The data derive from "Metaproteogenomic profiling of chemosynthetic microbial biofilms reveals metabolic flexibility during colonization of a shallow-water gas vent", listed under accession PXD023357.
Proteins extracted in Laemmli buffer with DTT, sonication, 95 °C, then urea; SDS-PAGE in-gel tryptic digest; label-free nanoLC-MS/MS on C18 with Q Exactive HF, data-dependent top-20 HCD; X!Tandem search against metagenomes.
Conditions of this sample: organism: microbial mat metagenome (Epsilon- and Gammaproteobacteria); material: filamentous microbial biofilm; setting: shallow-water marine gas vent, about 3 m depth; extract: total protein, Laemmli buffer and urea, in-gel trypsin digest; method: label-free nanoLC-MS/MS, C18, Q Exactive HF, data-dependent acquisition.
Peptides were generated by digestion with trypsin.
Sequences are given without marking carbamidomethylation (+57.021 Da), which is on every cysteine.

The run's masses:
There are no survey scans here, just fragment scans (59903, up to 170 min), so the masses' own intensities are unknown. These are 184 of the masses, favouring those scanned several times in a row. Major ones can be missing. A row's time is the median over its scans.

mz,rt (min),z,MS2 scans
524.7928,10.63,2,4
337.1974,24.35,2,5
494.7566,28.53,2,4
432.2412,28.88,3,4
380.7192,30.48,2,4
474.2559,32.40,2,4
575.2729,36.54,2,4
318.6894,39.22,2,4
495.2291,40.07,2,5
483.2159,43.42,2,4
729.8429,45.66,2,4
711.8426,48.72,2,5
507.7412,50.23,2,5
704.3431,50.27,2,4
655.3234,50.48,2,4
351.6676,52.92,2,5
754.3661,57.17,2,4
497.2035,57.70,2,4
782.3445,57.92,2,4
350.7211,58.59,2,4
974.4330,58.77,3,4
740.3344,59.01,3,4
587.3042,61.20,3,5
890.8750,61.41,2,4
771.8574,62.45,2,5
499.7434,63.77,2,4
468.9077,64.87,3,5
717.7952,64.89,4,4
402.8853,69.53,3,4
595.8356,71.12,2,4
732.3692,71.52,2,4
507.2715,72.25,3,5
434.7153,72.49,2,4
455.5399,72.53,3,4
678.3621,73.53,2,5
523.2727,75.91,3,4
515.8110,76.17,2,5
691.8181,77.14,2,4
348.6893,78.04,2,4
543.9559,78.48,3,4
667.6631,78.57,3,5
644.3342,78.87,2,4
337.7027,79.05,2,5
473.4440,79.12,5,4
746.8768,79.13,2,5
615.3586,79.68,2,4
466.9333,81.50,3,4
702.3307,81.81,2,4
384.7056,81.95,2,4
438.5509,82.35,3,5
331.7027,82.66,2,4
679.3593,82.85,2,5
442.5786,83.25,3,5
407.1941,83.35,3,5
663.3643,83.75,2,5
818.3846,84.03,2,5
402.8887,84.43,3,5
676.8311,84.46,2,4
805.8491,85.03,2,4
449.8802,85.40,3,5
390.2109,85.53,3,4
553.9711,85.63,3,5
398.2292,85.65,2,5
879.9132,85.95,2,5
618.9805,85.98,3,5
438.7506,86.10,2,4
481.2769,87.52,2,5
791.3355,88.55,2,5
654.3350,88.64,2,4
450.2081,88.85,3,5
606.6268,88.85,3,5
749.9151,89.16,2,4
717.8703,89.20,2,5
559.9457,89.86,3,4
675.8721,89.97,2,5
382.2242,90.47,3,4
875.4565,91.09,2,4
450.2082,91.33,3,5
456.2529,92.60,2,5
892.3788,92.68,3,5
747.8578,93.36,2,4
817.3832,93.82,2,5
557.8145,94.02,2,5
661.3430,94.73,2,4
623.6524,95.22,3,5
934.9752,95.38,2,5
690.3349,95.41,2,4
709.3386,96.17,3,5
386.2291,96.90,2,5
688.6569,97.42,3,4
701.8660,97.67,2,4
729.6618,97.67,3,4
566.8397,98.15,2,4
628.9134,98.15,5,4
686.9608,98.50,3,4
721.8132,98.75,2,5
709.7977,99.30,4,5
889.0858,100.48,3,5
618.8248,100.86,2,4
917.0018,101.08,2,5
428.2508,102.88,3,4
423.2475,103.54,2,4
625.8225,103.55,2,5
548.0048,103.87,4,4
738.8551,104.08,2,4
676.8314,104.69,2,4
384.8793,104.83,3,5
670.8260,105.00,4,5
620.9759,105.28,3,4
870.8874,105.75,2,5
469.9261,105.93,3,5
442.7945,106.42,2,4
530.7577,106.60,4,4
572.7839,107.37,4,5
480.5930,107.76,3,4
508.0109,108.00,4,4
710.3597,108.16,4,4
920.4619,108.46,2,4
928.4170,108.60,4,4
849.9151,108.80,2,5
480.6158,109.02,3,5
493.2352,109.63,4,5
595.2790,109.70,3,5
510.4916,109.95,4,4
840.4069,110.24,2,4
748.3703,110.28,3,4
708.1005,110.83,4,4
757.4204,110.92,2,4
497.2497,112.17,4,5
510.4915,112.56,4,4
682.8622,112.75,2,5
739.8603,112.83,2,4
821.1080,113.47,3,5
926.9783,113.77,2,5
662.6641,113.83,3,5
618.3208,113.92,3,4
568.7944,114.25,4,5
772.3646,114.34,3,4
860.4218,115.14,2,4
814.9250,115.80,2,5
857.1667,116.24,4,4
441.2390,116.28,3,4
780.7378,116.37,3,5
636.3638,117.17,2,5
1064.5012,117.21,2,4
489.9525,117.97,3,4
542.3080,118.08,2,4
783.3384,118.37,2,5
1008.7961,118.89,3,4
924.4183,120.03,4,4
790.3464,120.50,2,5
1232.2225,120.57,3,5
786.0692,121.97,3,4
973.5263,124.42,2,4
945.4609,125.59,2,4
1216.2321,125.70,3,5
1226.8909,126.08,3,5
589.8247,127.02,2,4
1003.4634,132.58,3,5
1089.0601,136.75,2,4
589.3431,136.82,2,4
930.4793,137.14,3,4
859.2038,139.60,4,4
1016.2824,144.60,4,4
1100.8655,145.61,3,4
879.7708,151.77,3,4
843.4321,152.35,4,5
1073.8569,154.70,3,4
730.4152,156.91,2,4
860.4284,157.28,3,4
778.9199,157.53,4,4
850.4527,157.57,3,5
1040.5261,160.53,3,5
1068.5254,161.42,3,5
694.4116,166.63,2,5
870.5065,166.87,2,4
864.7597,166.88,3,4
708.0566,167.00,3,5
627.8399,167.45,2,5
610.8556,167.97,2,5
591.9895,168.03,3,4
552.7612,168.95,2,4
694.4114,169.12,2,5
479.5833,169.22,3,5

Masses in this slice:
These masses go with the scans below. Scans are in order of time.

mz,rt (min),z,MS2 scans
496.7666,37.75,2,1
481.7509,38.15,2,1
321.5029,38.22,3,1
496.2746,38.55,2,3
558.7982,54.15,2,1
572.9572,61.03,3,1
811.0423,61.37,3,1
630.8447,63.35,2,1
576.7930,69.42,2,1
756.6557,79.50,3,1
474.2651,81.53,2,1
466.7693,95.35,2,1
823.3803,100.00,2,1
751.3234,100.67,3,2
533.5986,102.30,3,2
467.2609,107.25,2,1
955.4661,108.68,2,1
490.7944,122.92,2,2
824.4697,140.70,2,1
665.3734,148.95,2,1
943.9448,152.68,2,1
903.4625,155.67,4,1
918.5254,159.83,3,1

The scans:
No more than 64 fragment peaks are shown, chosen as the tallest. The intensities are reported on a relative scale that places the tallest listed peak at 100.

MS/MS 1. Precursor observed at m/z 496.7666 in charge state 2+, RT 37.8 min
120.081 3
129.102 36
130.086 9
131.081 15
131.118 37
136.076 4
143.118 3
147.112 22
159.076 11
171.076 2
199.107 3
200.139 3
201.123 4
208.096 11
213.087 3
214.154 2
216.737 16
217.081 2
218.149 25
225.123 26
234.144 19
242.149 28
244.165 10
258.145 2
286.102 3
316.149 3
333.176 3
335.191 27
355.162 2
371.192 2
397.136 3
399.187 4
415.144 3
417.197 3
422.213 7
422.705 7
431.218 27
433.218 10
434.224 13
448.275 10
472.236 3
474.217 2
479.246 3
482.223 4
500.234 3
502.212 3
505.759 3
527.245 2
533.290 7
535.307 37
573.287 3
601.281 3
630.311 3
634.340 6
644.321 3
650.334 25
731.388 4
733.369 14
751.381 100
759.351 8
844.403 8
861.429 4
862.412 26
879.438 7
Candidate peptides:
1. IQTN(deam)SLTSK [0.99]
Annotation: 129.10 -> y1-H2O+; 130.09 -> y1-NH3+; 147.11 -> y1+; 201.12 -> SL internal; 214.15 -> a2+; 217.08 -> TN(deam) internal; 225.12 -> b2-NH3+; 234.14 -> y2+; 242.15 -> b2+; 316.15 -> N(deam)SL internal; 335.19 -> y3+; 417.20 -> TN(deam)SL internal; 431.22 -> y8-H2O++; 448.28 -> y4+; 527.25 -> b5-H2O+; 535.31 -> y5+; 650.33 -> y6+; 733.37 -> y7-H2O+; 751.38 -> y7+; 861.43 -> y8-H2O+; 862.41 -> y8-NH3+; 879.44 -> y8+

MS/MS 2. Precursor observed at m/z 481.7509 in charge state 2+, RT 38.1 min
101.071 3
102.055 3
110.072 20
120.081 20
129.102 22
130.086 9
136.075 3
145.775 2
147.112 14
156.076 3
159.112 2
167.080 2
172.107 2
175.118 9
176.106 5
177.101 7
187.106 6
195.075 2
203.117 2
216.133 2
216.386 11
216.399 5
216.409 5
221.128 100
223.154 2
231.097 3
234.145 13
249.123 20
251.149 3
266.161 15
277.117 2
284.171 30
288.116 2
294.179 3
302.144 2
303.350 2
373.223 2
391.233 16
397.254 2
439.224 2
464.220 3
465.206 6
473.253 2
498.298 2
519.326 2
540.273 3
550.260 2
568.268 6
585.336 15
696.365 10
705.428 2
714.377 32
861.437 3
Candidate peptides:
1. TFESTIHK [0.99]
Annotation: 102.06 -> Imm-E; 110.07 -> Imm-H; 120.08 -> Imm-F; 129.10 -> y1-H2O+; 130.09 -> y1-NH3+; 147.11 -> y1+; 221.13 -> a2+; 223.15 -> IH-CO internal; 249.12 -> b2+; 251.15 -> IH internal; 266.16 -> y2-H2O+; 277.12 -> FE internal; 284.17 -> y2+; 397.25 -> y3+; 498.30 -> y4+; 585.34 -> y5+; 696.37 -> y6-H2O+; 714.38 -> y6+; 861.44 -> y7+

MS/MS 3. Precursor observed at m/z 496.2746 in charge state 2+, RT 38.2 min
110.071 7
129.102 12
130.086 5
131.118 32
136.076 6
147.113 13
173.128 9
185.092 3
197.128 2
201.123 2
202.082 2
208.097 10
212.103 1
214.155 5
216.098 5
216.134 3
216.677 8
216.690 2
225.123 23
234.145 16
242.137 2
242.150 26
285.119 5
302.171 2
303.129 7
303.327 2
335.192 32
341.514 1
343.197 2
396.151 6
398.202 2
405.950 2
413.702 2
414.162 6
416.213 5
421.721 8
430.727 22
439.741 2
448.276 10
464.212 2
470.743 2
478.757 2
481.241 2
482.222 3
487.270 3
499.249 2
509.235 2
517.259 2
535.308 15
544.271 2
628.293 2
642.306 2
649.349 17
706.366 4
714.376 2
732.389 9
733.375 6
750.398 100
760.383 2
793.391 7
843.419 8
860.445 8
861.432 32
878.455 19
Compared with scan 1, this peptide measures about 0.98 Da lighter. Recurring here: that scan's b2+, y1+, y2+, y3+, y4+ and y5+. Shifted by that mass: that scan's y6+ to 649.35, y7+ to 750.40, y8+ to 878.46.
Candidate peptides:
1. IQTNSLTSK [0.99]
Annotation: 129.10 -> y1-H2O+; 130.09 -> y1-NH3+; 147.11 -> y1+; 173.13 -> SL-CO internal; 201.12 -> SL internal; 202.08 -> NS internal; 214.16 -> a2+; 216.10 -> TN internal; 216.13 -> y2-H2O+; 225.12 -> b2-NH3+; 234.15 -> y2+; 242.15 -> b2+; 285.12 -> TNS-H2O internal; 302.17 -> SLT internal; 303.13 -> TNS internal; 335.19 -> y3+; 343.20 -> b3+; 416.21 -> TNSL internal; 430.73 -> y8-H2O++; 448.28 -> y4+; 487.27 -> precursor-H2O++; 535.31 -> y5+; 544.27 -> b5+; 649.35 -> y6+; 732.39 -> y7-H2O+; 733.38 -> y7-NH3+; 750.40 -> y7+; 860.45 -> y8-H2O+; 861.43 -> y8-NH3+; 878.46 -> y8+

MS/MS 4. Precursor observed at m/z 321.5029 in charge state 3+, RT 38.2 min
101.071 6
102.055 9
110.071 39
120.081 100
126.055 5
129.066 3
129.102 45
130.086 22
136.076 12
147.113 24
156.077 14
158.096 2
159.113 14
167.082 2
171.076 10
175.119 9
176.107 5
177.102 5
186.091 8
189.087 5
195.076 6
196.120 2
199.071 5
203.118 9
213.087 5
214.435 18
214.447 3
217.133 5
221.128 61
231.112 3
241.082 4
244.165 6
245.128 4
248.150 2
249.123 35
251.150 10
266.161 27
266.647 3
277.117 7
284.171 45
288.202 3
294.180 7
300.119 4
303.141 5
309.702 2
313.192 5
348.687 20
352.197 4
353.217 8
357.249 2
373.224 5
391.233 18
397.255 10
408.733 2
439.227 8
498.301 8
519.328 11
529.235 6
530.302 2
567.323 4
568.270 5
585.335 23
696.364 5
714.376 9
Same neutral mass as scan 2, in a different charge state and at about the same time. Recurring here: scan 2's b2+, y1+, y2+, y3+, y4+, y5+ and y6+.
Candidate peptides:
1. TFESTIHK [0.99]
Annotation: 102.06 -> Imm-E; 110.07 -> Imm-H; 120.08 -> Imm-F; 129.10 -> y1-H2O+; 130.09 -> y1-NH3+; 147.11 -> y1+; 171.08 -> ST-H2O internal; 189.09 -> ST internal; 221.13 -> a2+; 231.11 -> b2-H2O+; 249.12 -> b2+; 251.15 -> IH internal; 266.16 -> y2-H2O+; 277.12 -> FE internal; 284.17 -> y2+; 348.69 -> y6-H2O++; 352.20 -> TIH internal; 397.26 -> y3+; 439.23 -> STIH internal; 498.30 -> y4+; 567.32 -> y5-H2O+; 585.34 -> y5+; 696.36 -> y6-H2O+; 714.38 -> y6+

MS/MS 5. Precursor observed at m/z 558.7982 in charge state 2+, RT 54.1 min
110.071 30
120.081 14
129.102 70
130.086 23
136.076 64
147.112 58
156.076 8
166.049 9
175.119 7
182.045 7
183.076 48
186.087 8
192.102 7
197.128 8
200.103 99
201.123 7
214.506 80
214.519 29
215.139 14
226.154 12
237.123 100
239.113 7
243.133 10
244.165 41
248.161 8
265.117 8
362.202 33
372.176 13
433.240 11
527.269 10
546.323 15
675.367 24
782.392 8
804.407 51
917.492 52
Candidate peptides:
1. AQLEEIANTK [0.99]
Annotation: 129.10 -> y1-H2O+; 130.09 -> y1-NH3+; 147.11 -> y1+; 183.08 -> b2-NH3+; 186.09 -> AN internal; 200.10 -> b2+; 215.14 -> LE-CO internal; 243.13 -> LE internal; 248.16 -> y2+; 362.20 -> y3+; 372.18 -> LEE internal; 433.24 -> y4+; 546.32 -> y5+; 675.37 -> y6+; 804.41 -> y7+; 917.49 -> y8+

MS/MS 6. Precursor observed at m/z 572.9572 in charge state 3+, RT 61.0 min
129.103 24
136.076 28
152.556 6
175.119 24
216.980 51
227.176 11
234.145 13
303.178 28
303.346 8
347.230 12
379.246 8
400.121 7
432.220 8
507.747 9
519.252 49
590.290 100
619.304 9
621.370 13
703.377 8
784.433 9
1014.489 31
Candidate peptides:
1. KHVLE(me)YDDIASEQR [0.55]
2. K(me)HVLEYDDIASEQR [0.10]
Same sequence; the site is what is uncertain.
Annotation (top candidate): 136.08 -> Imm-Y; 175.12 -> y1+; 303.18 -> y2+; 432.22 -> y3+; 507.75 -> b8++; 519.25 -> y4+; 590.29 -> y5+; 621.37 -> b5+; 703.38 -> y6+; 784.43 -> b6+; 1014.49 -> b8+

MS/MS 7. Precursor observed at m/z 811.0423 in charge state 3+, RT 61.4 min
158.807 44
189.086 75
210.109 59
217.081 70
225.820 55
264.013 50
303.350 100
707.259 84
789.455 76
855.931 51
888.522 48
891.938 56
Candidate peptides:
1. SEDGNFANSQNDTYVSGTQIKR [0.60]
Annotation: 189.09 -> a2+; 217.08 -> b2+; 789.46 -> y7+; 855.93 -> y15++; 888.52 -> y8+

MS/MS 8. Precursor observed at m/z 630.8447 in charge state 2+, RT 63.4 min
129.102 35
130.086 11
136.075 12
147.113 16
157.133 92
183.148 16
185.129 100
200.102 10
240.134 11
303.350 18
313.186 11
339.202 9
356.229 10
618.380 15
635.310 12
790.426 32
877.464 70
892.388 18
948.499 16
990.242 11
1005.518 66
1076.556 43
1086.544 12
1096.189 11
Candidate peptides:
1. ALAGASGDTASLVK [0.99]
Annotation: 129.10 -> y1-H2O+; 130.09 -> y1-NH3+; 147.11 -> y1+; 157.13 -> a2+; 185.13 -> b2+; 200.10 -> AGA internal; 313.19 -> b4+; 618.38 -> y6+; 790.43 -> y8+; 877.46 -> y9+; 948.50 -> y10+; 1005.52 -> y11+; 1076.56 -> y12+

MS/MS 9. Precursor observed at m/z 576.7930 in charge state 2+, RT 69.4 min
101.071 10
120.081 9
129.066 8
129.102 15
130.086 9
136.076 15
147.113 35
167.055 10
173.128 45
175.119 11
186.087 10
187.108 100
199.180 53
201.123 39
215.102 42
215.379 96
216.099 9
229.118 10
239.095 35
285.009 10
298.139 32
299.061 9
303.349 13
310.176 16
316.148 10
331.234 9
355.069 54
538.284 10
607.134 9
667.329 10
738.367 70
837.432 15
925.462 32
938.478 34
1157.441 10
Candidate peptides:
1. DVTVAEVEYK [0.99]
Annotation: 129.10 -> y1-H2O+; 130.09 -> y1-NH3+; 136.08 -> Imm-Y; 147.11 -> y1+; 173.13 -> VT-CO internal; 187.11 -> a2+; 201.12 -> VT internal; 215.10 -> b2+; 229.12 -> EV internal; 298.14 -> b3-H2O+; 310.18 -> y2+; 316.15 -> b3+; 538.28 -> y4+; 667.33 -> y5+; 738.37 -> y6+; 837.43 -> y7+; 938.48 -> y8+

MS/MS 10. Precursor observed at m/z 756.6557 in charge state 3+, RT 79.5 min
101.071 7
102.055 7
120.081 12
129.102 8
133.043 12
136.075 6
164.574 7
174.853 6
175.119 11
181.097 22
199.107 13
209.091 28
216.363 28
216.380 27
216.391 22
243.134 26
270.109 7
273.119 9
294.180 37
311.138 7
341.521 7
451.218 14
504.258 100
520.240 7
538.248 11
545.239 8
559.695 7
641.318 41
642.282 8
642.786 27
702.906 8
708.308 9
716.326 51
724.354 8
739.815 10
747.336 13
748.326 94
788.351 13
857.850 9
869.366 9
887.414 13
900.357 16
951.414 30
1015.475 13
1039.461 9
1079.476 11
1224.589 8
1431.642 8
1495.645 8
Candidate peptides:
1. EPIESGCPDGFQYM(ox)HPTMR [0.99]
Annotation: 101.07 -> Imm-Q; 102.06 -> a1+; 120.08 -> Imm-F; 133.04 -> Imm-C(cam); 136.08 -> Imm-Y; 175.12 -> y1+; 199.11 -> a2+; 209.09 -> b2-H2O+; 243.13 -> IE internal; 270.11 -> PDG internal; 451.22 -> b4-H2O+; 504.26 -> y4+; 538.25 -> b5-H2O+; 641.32 -> y5+; 642.28 -> y10++; 716.33 -> y12-CH4SO++; 724.35 -> y6-CH4SO+; 739.82 -> y12-NH3++; 748.33 -> y12++; 788.35 -> y6+; 887.41 -> y7-CH4SO+; 900.36 -> y15++; 951.41 -> y7+; 1015.48 -> y8-CH4SO+; 1079.48 -> y8+; 1431.64 -> y12-CH4SO+; 1495.65 -> y12+

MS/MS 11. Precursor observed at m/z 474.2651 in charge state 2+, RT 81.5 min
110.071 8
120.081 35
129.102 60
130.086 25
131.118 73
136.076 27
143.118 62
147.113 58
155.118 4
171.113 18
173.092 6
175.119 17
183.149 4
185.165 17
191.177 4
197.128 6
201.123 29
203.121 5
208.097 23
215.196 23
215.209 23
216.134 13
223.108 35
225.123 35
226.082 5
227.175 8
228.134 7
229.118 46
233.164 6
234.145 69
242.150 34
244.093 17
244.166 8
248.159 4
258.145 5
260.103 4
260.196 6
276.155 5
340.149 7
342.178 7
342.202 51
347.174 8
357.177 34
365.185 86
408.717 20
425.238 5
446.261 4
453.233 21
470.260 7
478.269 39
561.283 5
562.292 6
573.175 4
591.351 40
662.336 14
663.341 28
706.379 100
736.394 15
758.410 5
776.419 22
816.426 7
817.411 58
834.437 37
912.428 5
Candidate peptides:
1. LGADIW(diox)LK [0.90]
Annotation: 129.10 -> y1-H2O+; 130.09 -> y1-NH3+; 143.12 -> a2+; 147.11 -> y1+; 171.11 -> b2+; 242.15 -> b3+; 244.09 -> GAD internal; 260.20 -> y2+; 357.18 -> b4+; 408.72 -> y7-H2O++; 470.26 -> b5+; 478.27 -> y3+; 591.35 -> y4+; 706.38 -> y5+; 816.43 -> y7-H2O+; 817.41 -> y7-NH3+; 834.44 -> y7+

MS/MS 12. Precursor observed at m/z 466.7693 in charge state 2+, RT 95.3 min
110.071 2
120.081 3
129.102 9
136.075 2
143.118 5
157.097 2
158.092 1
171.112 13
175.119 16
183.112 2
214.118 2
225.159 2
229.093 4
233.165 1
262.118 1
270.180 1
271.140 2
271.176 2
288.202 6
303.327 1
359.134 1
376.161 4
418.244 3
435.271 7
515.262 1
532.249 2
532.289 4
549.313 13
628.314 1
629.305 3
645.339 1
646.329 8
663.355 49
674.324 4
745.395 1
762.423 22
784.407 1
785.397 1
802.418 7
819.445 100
Candidate peptides:
1. IGVNNFIR [0.99]
Annotation: 120.08 -> Imm-F; 129.10 -> GV-CO internal; 143.12 -> a2+; 157.10 -> GV internal; 158.09 -> y1-NH3+; 171.11 -> b2+; 175.12 -> y1+; 214.12 -> VN internal; 229.09 -> NN internal; 262.12 -> NF internal; 270.18 -> b3+; 271.14 -> GVN internal; 271.18 -> y2-NH3+; 288.20 -> y2+; 376.16 -> NNF internal; 418.24 -> y3-NH3+; 435.27 -> y3+; 532.29 -> y4-NH3+; 549.31 -> y4+; 628.31 -> b6-NH3+; 645.34 -> b6+; 646.33 -> y5-NH3+; 663.36 -> y5+; 745.40 -> y6-NH3+; 762.42 -> y6+; 802.42 -> y7-NH3+; 819.45 -> y7+

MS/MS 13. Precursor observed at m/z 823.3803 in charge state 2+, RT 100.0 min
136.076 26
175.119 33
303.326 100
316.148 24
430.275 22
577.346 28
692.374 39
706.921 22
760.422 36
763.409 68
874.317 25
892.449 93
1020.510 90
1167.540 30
Candidate peptides:
1. ISDYM(ox)QEADFAIAR [0.99]
Annotation: 136.08 -> Imm-Y; 175.12 -> y1+; 316.15 -> b3+; 430.28 -> y4+; 577.35 -> y5+; 692.37 -> y6+; 763.41 -> y7+; 892.45 -> y8+; 1020.51 -> y9+; 1167.54 -> y10+

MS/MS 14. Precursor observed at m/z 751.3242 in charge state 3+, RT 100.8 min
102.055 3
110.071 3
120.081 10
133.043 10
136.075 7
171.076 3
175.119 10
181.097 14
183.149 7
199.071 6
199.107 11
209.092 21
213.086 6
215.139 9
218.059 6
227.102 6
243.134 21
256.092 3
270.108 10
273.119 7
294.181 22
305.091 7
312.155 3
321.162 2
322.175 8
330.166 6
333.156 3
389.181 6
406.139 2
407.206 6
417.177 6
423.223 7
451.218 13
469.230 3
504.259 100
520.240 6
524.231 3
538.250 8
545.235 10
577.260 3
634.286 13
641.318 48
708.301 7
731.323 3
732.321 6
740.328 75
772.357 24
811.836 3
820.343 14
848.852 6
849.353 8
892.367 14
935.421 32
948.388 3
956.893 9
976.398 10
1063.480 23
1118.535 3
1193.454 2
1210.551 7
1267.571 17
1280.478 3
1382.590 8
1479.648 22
Relative to scan 10, this peptide measures about 15.99 Da lighter. Recurring here: that scan's y1+, y4+ and y5+. Moved by the same mass, divided by the ion's charge: scan 10's y6+ to 772.36, y7+ to 935.42, y8+ to 1063.48, y10++ to 634.29, y12+ to 1479.65.
Candidate peptides:
1. EPIESGCPDGFQYMHPTMR [0.99]
Annotation: 102.06 -> a1+; 110.07 -> Imm-H; 120.08 -> Imm-F; 133.04 -> Imm-C(cam); 136.08 -> Imm-Y; 175.12 -> y1+; 199.11 -> a2+; 209.09 -> b2-H2O+; 213.09 -> PD internal; 215.14 -> IE-CO internal; 218.06 -> GC internal; 227.10 -> b2+; 243.13 -> IE internal; 270.11 -> PDG internal; 305.09 -> SGC internal; 312.16 -> y5-H2O++; 321.16 -> y5++; 322.18 -> b3-H2O+; 330.17 -> IES internal; 333.16 -> GFQ internal; 407.21 -> y3+; 417.18 -> PDGF internal; 451.22 -> b4-H2O+; 469.23 -> b4+; 504.26 -> y4+; 538.25 -> b5-H2O+; 545.24 -> PDGFQ internal; 634.29 -> y10++; 641.32 -> y5+; 708.30 -> PDGFQY internal; 731.32 -> y12-H2O++; 740.33 -> y12++; 772.36 -> y6+; 811.84 -> y13-NH3++; 820.34 -> y13++; 848.85 -> y14++; 849.35 -> y14++ iso1; 892.37 -> y15++; 935.42 -> y7+; 956.89 -> y16++; 1063.48 -> y8+; 1210.55 -> y9+; 1267.57 -> y10+; 1382.59 -> y11+; 1479.65 -> y12+

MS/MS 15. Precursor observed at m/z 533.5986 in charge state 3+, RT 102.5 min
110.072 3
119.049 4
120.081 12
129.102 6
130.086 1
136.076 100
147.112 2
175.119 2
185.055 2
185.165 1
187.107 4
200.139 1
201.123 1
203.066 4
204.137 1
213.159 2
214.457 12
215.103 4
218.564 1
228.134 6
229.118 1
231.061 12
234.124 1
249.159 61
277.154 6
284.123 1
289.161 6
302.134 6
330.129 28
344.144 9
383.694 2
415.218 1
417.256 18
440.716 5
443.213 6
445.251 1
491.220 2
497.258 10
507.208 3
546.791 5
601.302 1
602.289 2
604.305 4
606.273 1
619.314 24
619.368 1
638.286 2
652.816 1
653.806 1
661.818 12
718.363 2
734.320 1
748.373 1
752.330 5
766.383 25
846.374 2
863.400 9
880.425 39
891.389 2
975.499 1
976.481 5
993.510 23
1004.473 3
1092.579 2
Candidate peptides:
1. YIDDVLNFSDNRK [0.99]
Annotation: 120.08 -> Imm-F; 129.10 -> y1-H2O+; 130.09 -> y1-NH3+; 136.08 -> Imm-Y; 147.11 -> y1+; 185.06 -> SD-H2O internal; 185.17 -> VL-CO internal; 187.11 -> DV-CO internal; 200.14 -> LN-CO internal; 201.12 -> ID-CO internal; 203.07 -> SD internal; 213.16 -> VL internal; 215.10 -> DV internal; 228.13 -> LN internal; 229.12 -> ID internal; 231.06 -> DD internal; 249.16 -> a2+; 277.15 -> b2+; 330.13 -> DDV internal; 344.14 -> IDD internal; 383.69 -> y6++; 417.26 -> y3+; 440.72 -> y7++; 443.21 -> IDDV internal; 497.26 -> y8++; 507.21 -> b4+; 546.79 -> y9++; 601.30 -> y5-H2O+; 602.29 -> y5-NH3+; 604.31 -> y10++; 606.27 -> b5+; 619.31 -> y5+; 652.82 -> y11-H2O++; 661.82 -> y11++; 718.36 -> y12++; 748.37 -> y6-H2O+; 766.38 -> y6+; 863.40 -> y7-NH3+; 880.43 -> y7+; 975.50 -> y8-H2O+; 976.48 -> y8-NH3+; 993.51 -> y8+; 1092.58 -> y9+

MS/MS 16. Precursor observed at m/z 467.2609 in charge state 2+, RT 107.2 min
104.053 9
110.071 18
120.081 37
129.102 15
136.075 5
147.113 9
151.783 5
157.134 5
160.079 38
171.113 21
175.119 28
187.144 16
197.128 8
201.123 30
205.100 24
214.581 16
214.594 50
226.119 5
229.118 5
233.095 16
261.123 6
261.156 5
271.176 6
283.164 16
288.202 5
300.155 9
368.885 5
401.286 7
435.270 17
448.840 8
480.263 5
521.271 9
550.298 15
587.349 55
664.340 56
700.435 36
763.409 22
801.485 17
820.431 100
Relative to scan 12, the neutral mass is about 0.98 Da heavier. Recurring here: scan 12's b2+, y1+, y2+ and y3+. Moved by the same mass: scan 12's y4+ to 550.30, y5+ to 664.34, y6+ to 763.41, y7+ to 820.43.
Candidate peptides:
1. IGVNN(deam)FIR [0.98]
Annotation: 120.08 -> Imm-F; 171.11 -> b2+; 175.12 -> y1+; 271.18 -> y2-NH3+; 288.20 -> y2+; 435.27 -> y3+; 550.30 -> y4+; 664.34 -> y5+; 763.41 -> y6+; 820.43 -> y7+

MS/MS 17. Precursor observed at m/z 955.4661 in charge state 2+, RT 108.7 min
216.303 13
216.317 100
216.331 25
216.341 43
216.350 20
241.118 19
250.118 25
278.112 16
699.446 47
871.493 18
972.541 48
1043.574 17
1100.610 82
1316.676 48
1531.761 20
Candidate peptides:
1. NYTTNSEGATGDGIAAVLR [0.90]
Annotation: 250.12 -> a2+; 278.11 -> b2+; 699.45 -> y7+; 871.49 -> y9+; 972.54 -> y10+; 1043.57 -> y11+; 1100.61 -> y12+; 1316.68 -> y14+; 1531.76 -> y16+

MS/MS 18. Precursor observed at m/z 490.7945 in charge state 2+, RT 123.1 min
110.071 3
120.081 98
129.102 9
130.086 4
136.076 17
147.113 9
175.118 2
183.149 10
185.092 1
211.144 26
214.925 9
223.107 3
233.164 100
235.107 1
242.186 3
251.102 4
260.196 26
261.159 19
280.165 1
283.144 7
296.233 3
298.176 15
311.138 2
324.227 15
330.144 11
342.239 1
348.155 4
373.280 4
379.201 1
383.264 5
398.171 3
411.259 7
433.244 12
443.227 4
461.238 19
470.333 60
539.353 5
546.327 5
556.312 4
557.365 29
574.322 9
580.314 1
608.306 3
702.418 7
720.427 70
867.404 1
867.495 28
Candidate peptides:
1. LFYSPLIK [0.99]
Annotation: 120.08 -> Imm-F; 129.10 -> y1-H2O+; 130.09 -> y1-NH3+; 136.08 -> Imm-Y; 147.11 -> y1+; 183.15 -> PL-CO internal; 185.09 -> SP internal; 211.14 -> PL internal; 223.11 -> YS-CO internal; 233.16 -> a2+; 242.19 -> y2-H2O+; 251.10 -> YS internal; 260.20 -> y2+; 261.16 -> b2+; 280.17 -> SPL-H2O internal; 283.14 -> FY-CO internal; 298.18 -> SPL internal; 311.14 -> FY internal; 324.23 -> PLI internal; 330.14 -> YSP-H2O internal; 348.16 -> YSP internal; 373.28 -> y3+; 398.17 -> FYS internal; 411.26 -> SPLI internal; 461.24 -> YSPL internal; 470.33 -> y4+; 539.35 -> y5-H2O+; 557.37 -> y5+; 580.31 -> a5+; 608.31 -> b5+; 702.42 -> y6-H2O+; 720.43 -> y6+; 867.50 -> y7+

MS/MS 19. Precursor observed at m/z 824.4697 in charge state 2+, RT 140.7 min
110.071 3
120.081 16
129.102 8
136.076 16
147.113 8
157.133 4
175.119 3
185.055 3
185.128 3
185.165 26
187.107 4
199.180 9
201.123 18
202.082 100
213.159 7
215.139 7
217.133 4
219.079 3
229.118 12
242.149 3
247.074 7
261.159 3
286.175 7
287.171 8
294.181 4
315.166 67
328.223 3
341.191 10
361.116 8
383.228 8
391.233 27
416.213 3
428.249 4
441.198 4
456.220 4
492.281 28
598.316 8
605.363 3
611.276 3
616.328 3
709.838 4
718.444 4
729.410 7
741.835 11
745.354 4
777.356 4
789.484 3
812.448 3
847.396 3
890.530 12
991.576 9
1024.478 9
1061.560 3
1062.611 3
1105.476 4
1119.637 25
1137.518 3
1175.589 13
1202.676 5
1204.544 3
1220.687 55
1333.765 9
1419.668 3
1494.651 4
Candidate peptides:
1. SNLITGATTALITPFK [0.99]
Annotation: 120.08 -> Imm-F; 129.10 -> y1-H2O+; 147.11 -> y1+; 157.13 -> AL-CO internal; 185.06 -> b2-NH3+; 185.13 -> AL internal; 202.08 -> b2+; 215.14 -> IT internal; 286.18 -> TAL internal; 287.17 -> a3+; 294.18 -> y2+; 315.17 -> b3+; 328.22 -> LIT internal; 391.23 -> y3+; 428.25 -> b4+; 492.28 -> y4+; 605.36 -> y5+; 718.44 -> y6+; 789.48 -> y7+; 890.53 -> y8+; 991.58 -> y9+; 1062.61 -> y10+; 1119.64 -> y11+; 1202.68 -> y12-H2O+; 1220.69 -> y12+; 1333.77 -> y13+

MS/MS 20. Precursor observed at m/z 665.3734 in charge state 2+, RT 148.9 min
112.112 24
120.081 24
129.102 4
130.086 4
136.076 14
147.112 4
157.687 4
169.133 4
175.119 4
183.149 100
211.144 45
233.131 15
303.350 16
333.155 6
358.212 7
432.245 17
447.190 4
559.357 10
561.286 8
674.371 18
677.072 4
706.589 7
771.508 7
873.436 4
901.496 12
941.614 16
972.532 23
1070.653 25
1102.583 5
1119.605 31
Candidate peptides: none found
Seems to contain ions of: M(ox)IEGLLVGLLTR [z=2] - 175.12 -> y1+; 447.19 -> b4+; 559.36 -> y5+; 771.51 -> y7+; 941.61 -> y9+; 1070.65 -> y10+

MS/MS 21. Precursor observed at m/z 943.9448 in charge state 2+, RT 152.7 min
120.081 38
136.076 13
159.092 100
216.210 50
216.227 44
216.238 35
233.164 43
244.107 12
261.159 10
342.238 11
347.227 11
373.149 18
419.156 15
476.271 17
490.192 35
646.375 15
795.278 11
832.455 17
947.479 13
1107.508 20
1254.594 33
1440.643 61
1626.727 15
Candidate peptides:
1. FLWGEFCDWGIELSK [0.99]
Annotation: 120.08 -> Imm-F; 159.09 -> Imm-W; 233.16 -> a2+; 244.11 -> WG internal; 261.16 -> b2+; 347.23 -> y3+; 373.15 -> WGE internal; 476.27 -> y4+; 646.38 -> y6+; 832.46 -> y7+; 947.48 -> y8+; 1107.51 -> y9+; 1440.64 -> y12+; 1626.73 -> y13+

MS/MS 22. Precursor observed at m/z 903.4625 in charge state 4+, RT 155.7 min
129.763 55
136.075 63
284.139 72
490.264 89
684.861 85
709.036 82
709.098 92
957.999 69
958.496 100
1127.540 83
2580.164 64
Candidate peptides:
1. KQLDERGDEIALIGFTGAPWTLATYMIEGQGTK via the M+1 peak [0.60]
Annotation: 136.08 -> Imm-Y; 284.14 -> PW internal; 490.26 -> y5+; 684.86 -> b12++; 958.00 -> b18++; 958.50 -> b18++ iso1; 1127.54 -> y10+

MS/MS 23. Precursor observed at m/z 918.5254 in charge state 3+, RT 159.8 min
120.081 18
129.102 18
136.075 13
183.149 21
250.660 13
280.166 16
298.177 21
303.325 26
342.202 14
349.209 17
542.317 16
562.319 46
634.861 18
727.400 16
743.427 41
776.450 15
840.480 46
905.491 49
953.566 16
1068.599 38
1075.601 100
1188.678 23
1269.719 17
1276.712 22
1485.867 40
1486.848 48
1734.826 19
Candidate peptides:
1. GDVKDVLLLDVTPLSLGIETLGGVTTK [0.90]
Annotation: 129.10 -> y1-H2O+; 280.17 -> VTP-H2O internal; 298.18 -> VTP internal; 342.20 -> LLD internal; 349.21 -> y3+; 562.32 -> y6+; 634.86 -> b12++; 727.40 -> b7+; 743.43 -> y15++; 776.45 -> y8+; 840.48 -> b8+; 905.49 -> y9+; 953.57 -> b9+; 1068.60 -> b10+; 1075.60 -> y11+; 1188.68 -> y12+; 1485.87 -> y15+

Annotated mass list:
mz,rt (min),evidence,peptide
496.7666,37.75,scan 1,IQTN(deam)SLTSK
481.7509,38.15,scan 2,TFESTIHK
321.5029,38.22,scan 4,TFESTIHK
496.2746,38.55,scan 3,IQTNSLTSK
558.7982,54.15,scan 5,AQLEEIANTK
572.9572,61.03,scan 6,KHVLE(me)YDDIASEQR (uncertain)
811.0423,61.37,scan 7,SEDGNFANSQNDTYVSGTQIKR (uncertain)
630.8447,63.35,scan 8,ALAGASGDTASLVK
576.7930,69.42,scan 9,DVTVAEVEYK
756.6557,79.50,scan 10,EPIESGCPDGFQYM(ox)HPTMR
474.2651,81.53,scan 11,LGADIW(diox)LK
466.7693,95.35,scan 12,IGVNNFIR
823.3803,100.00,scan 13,ISDYM(ox)QEADFAIAR
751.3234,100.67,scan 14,EPIESGCPDGFQYMHPTMR
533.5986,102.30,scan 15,YIDDVLNFSDNRK
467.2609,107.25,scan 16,IGVNN(deam)FIR
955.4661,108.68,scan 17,NYTTNSEGATGDGIAAVLR
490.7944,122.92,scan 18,LFYSPLIK
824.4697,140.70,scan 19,SNLITGATTALITPFK
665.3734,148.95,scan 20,unassigned
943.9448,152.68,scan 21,FLWGEFCDWGIELSK
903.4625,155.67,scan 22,KQLDERGDEIALIGFTGAPWTLATYMIEGQGTK via the M+1 peak (uncertain)
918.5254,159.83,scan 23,GDVKDVLLLDVTPLSLGIETLGGVTTK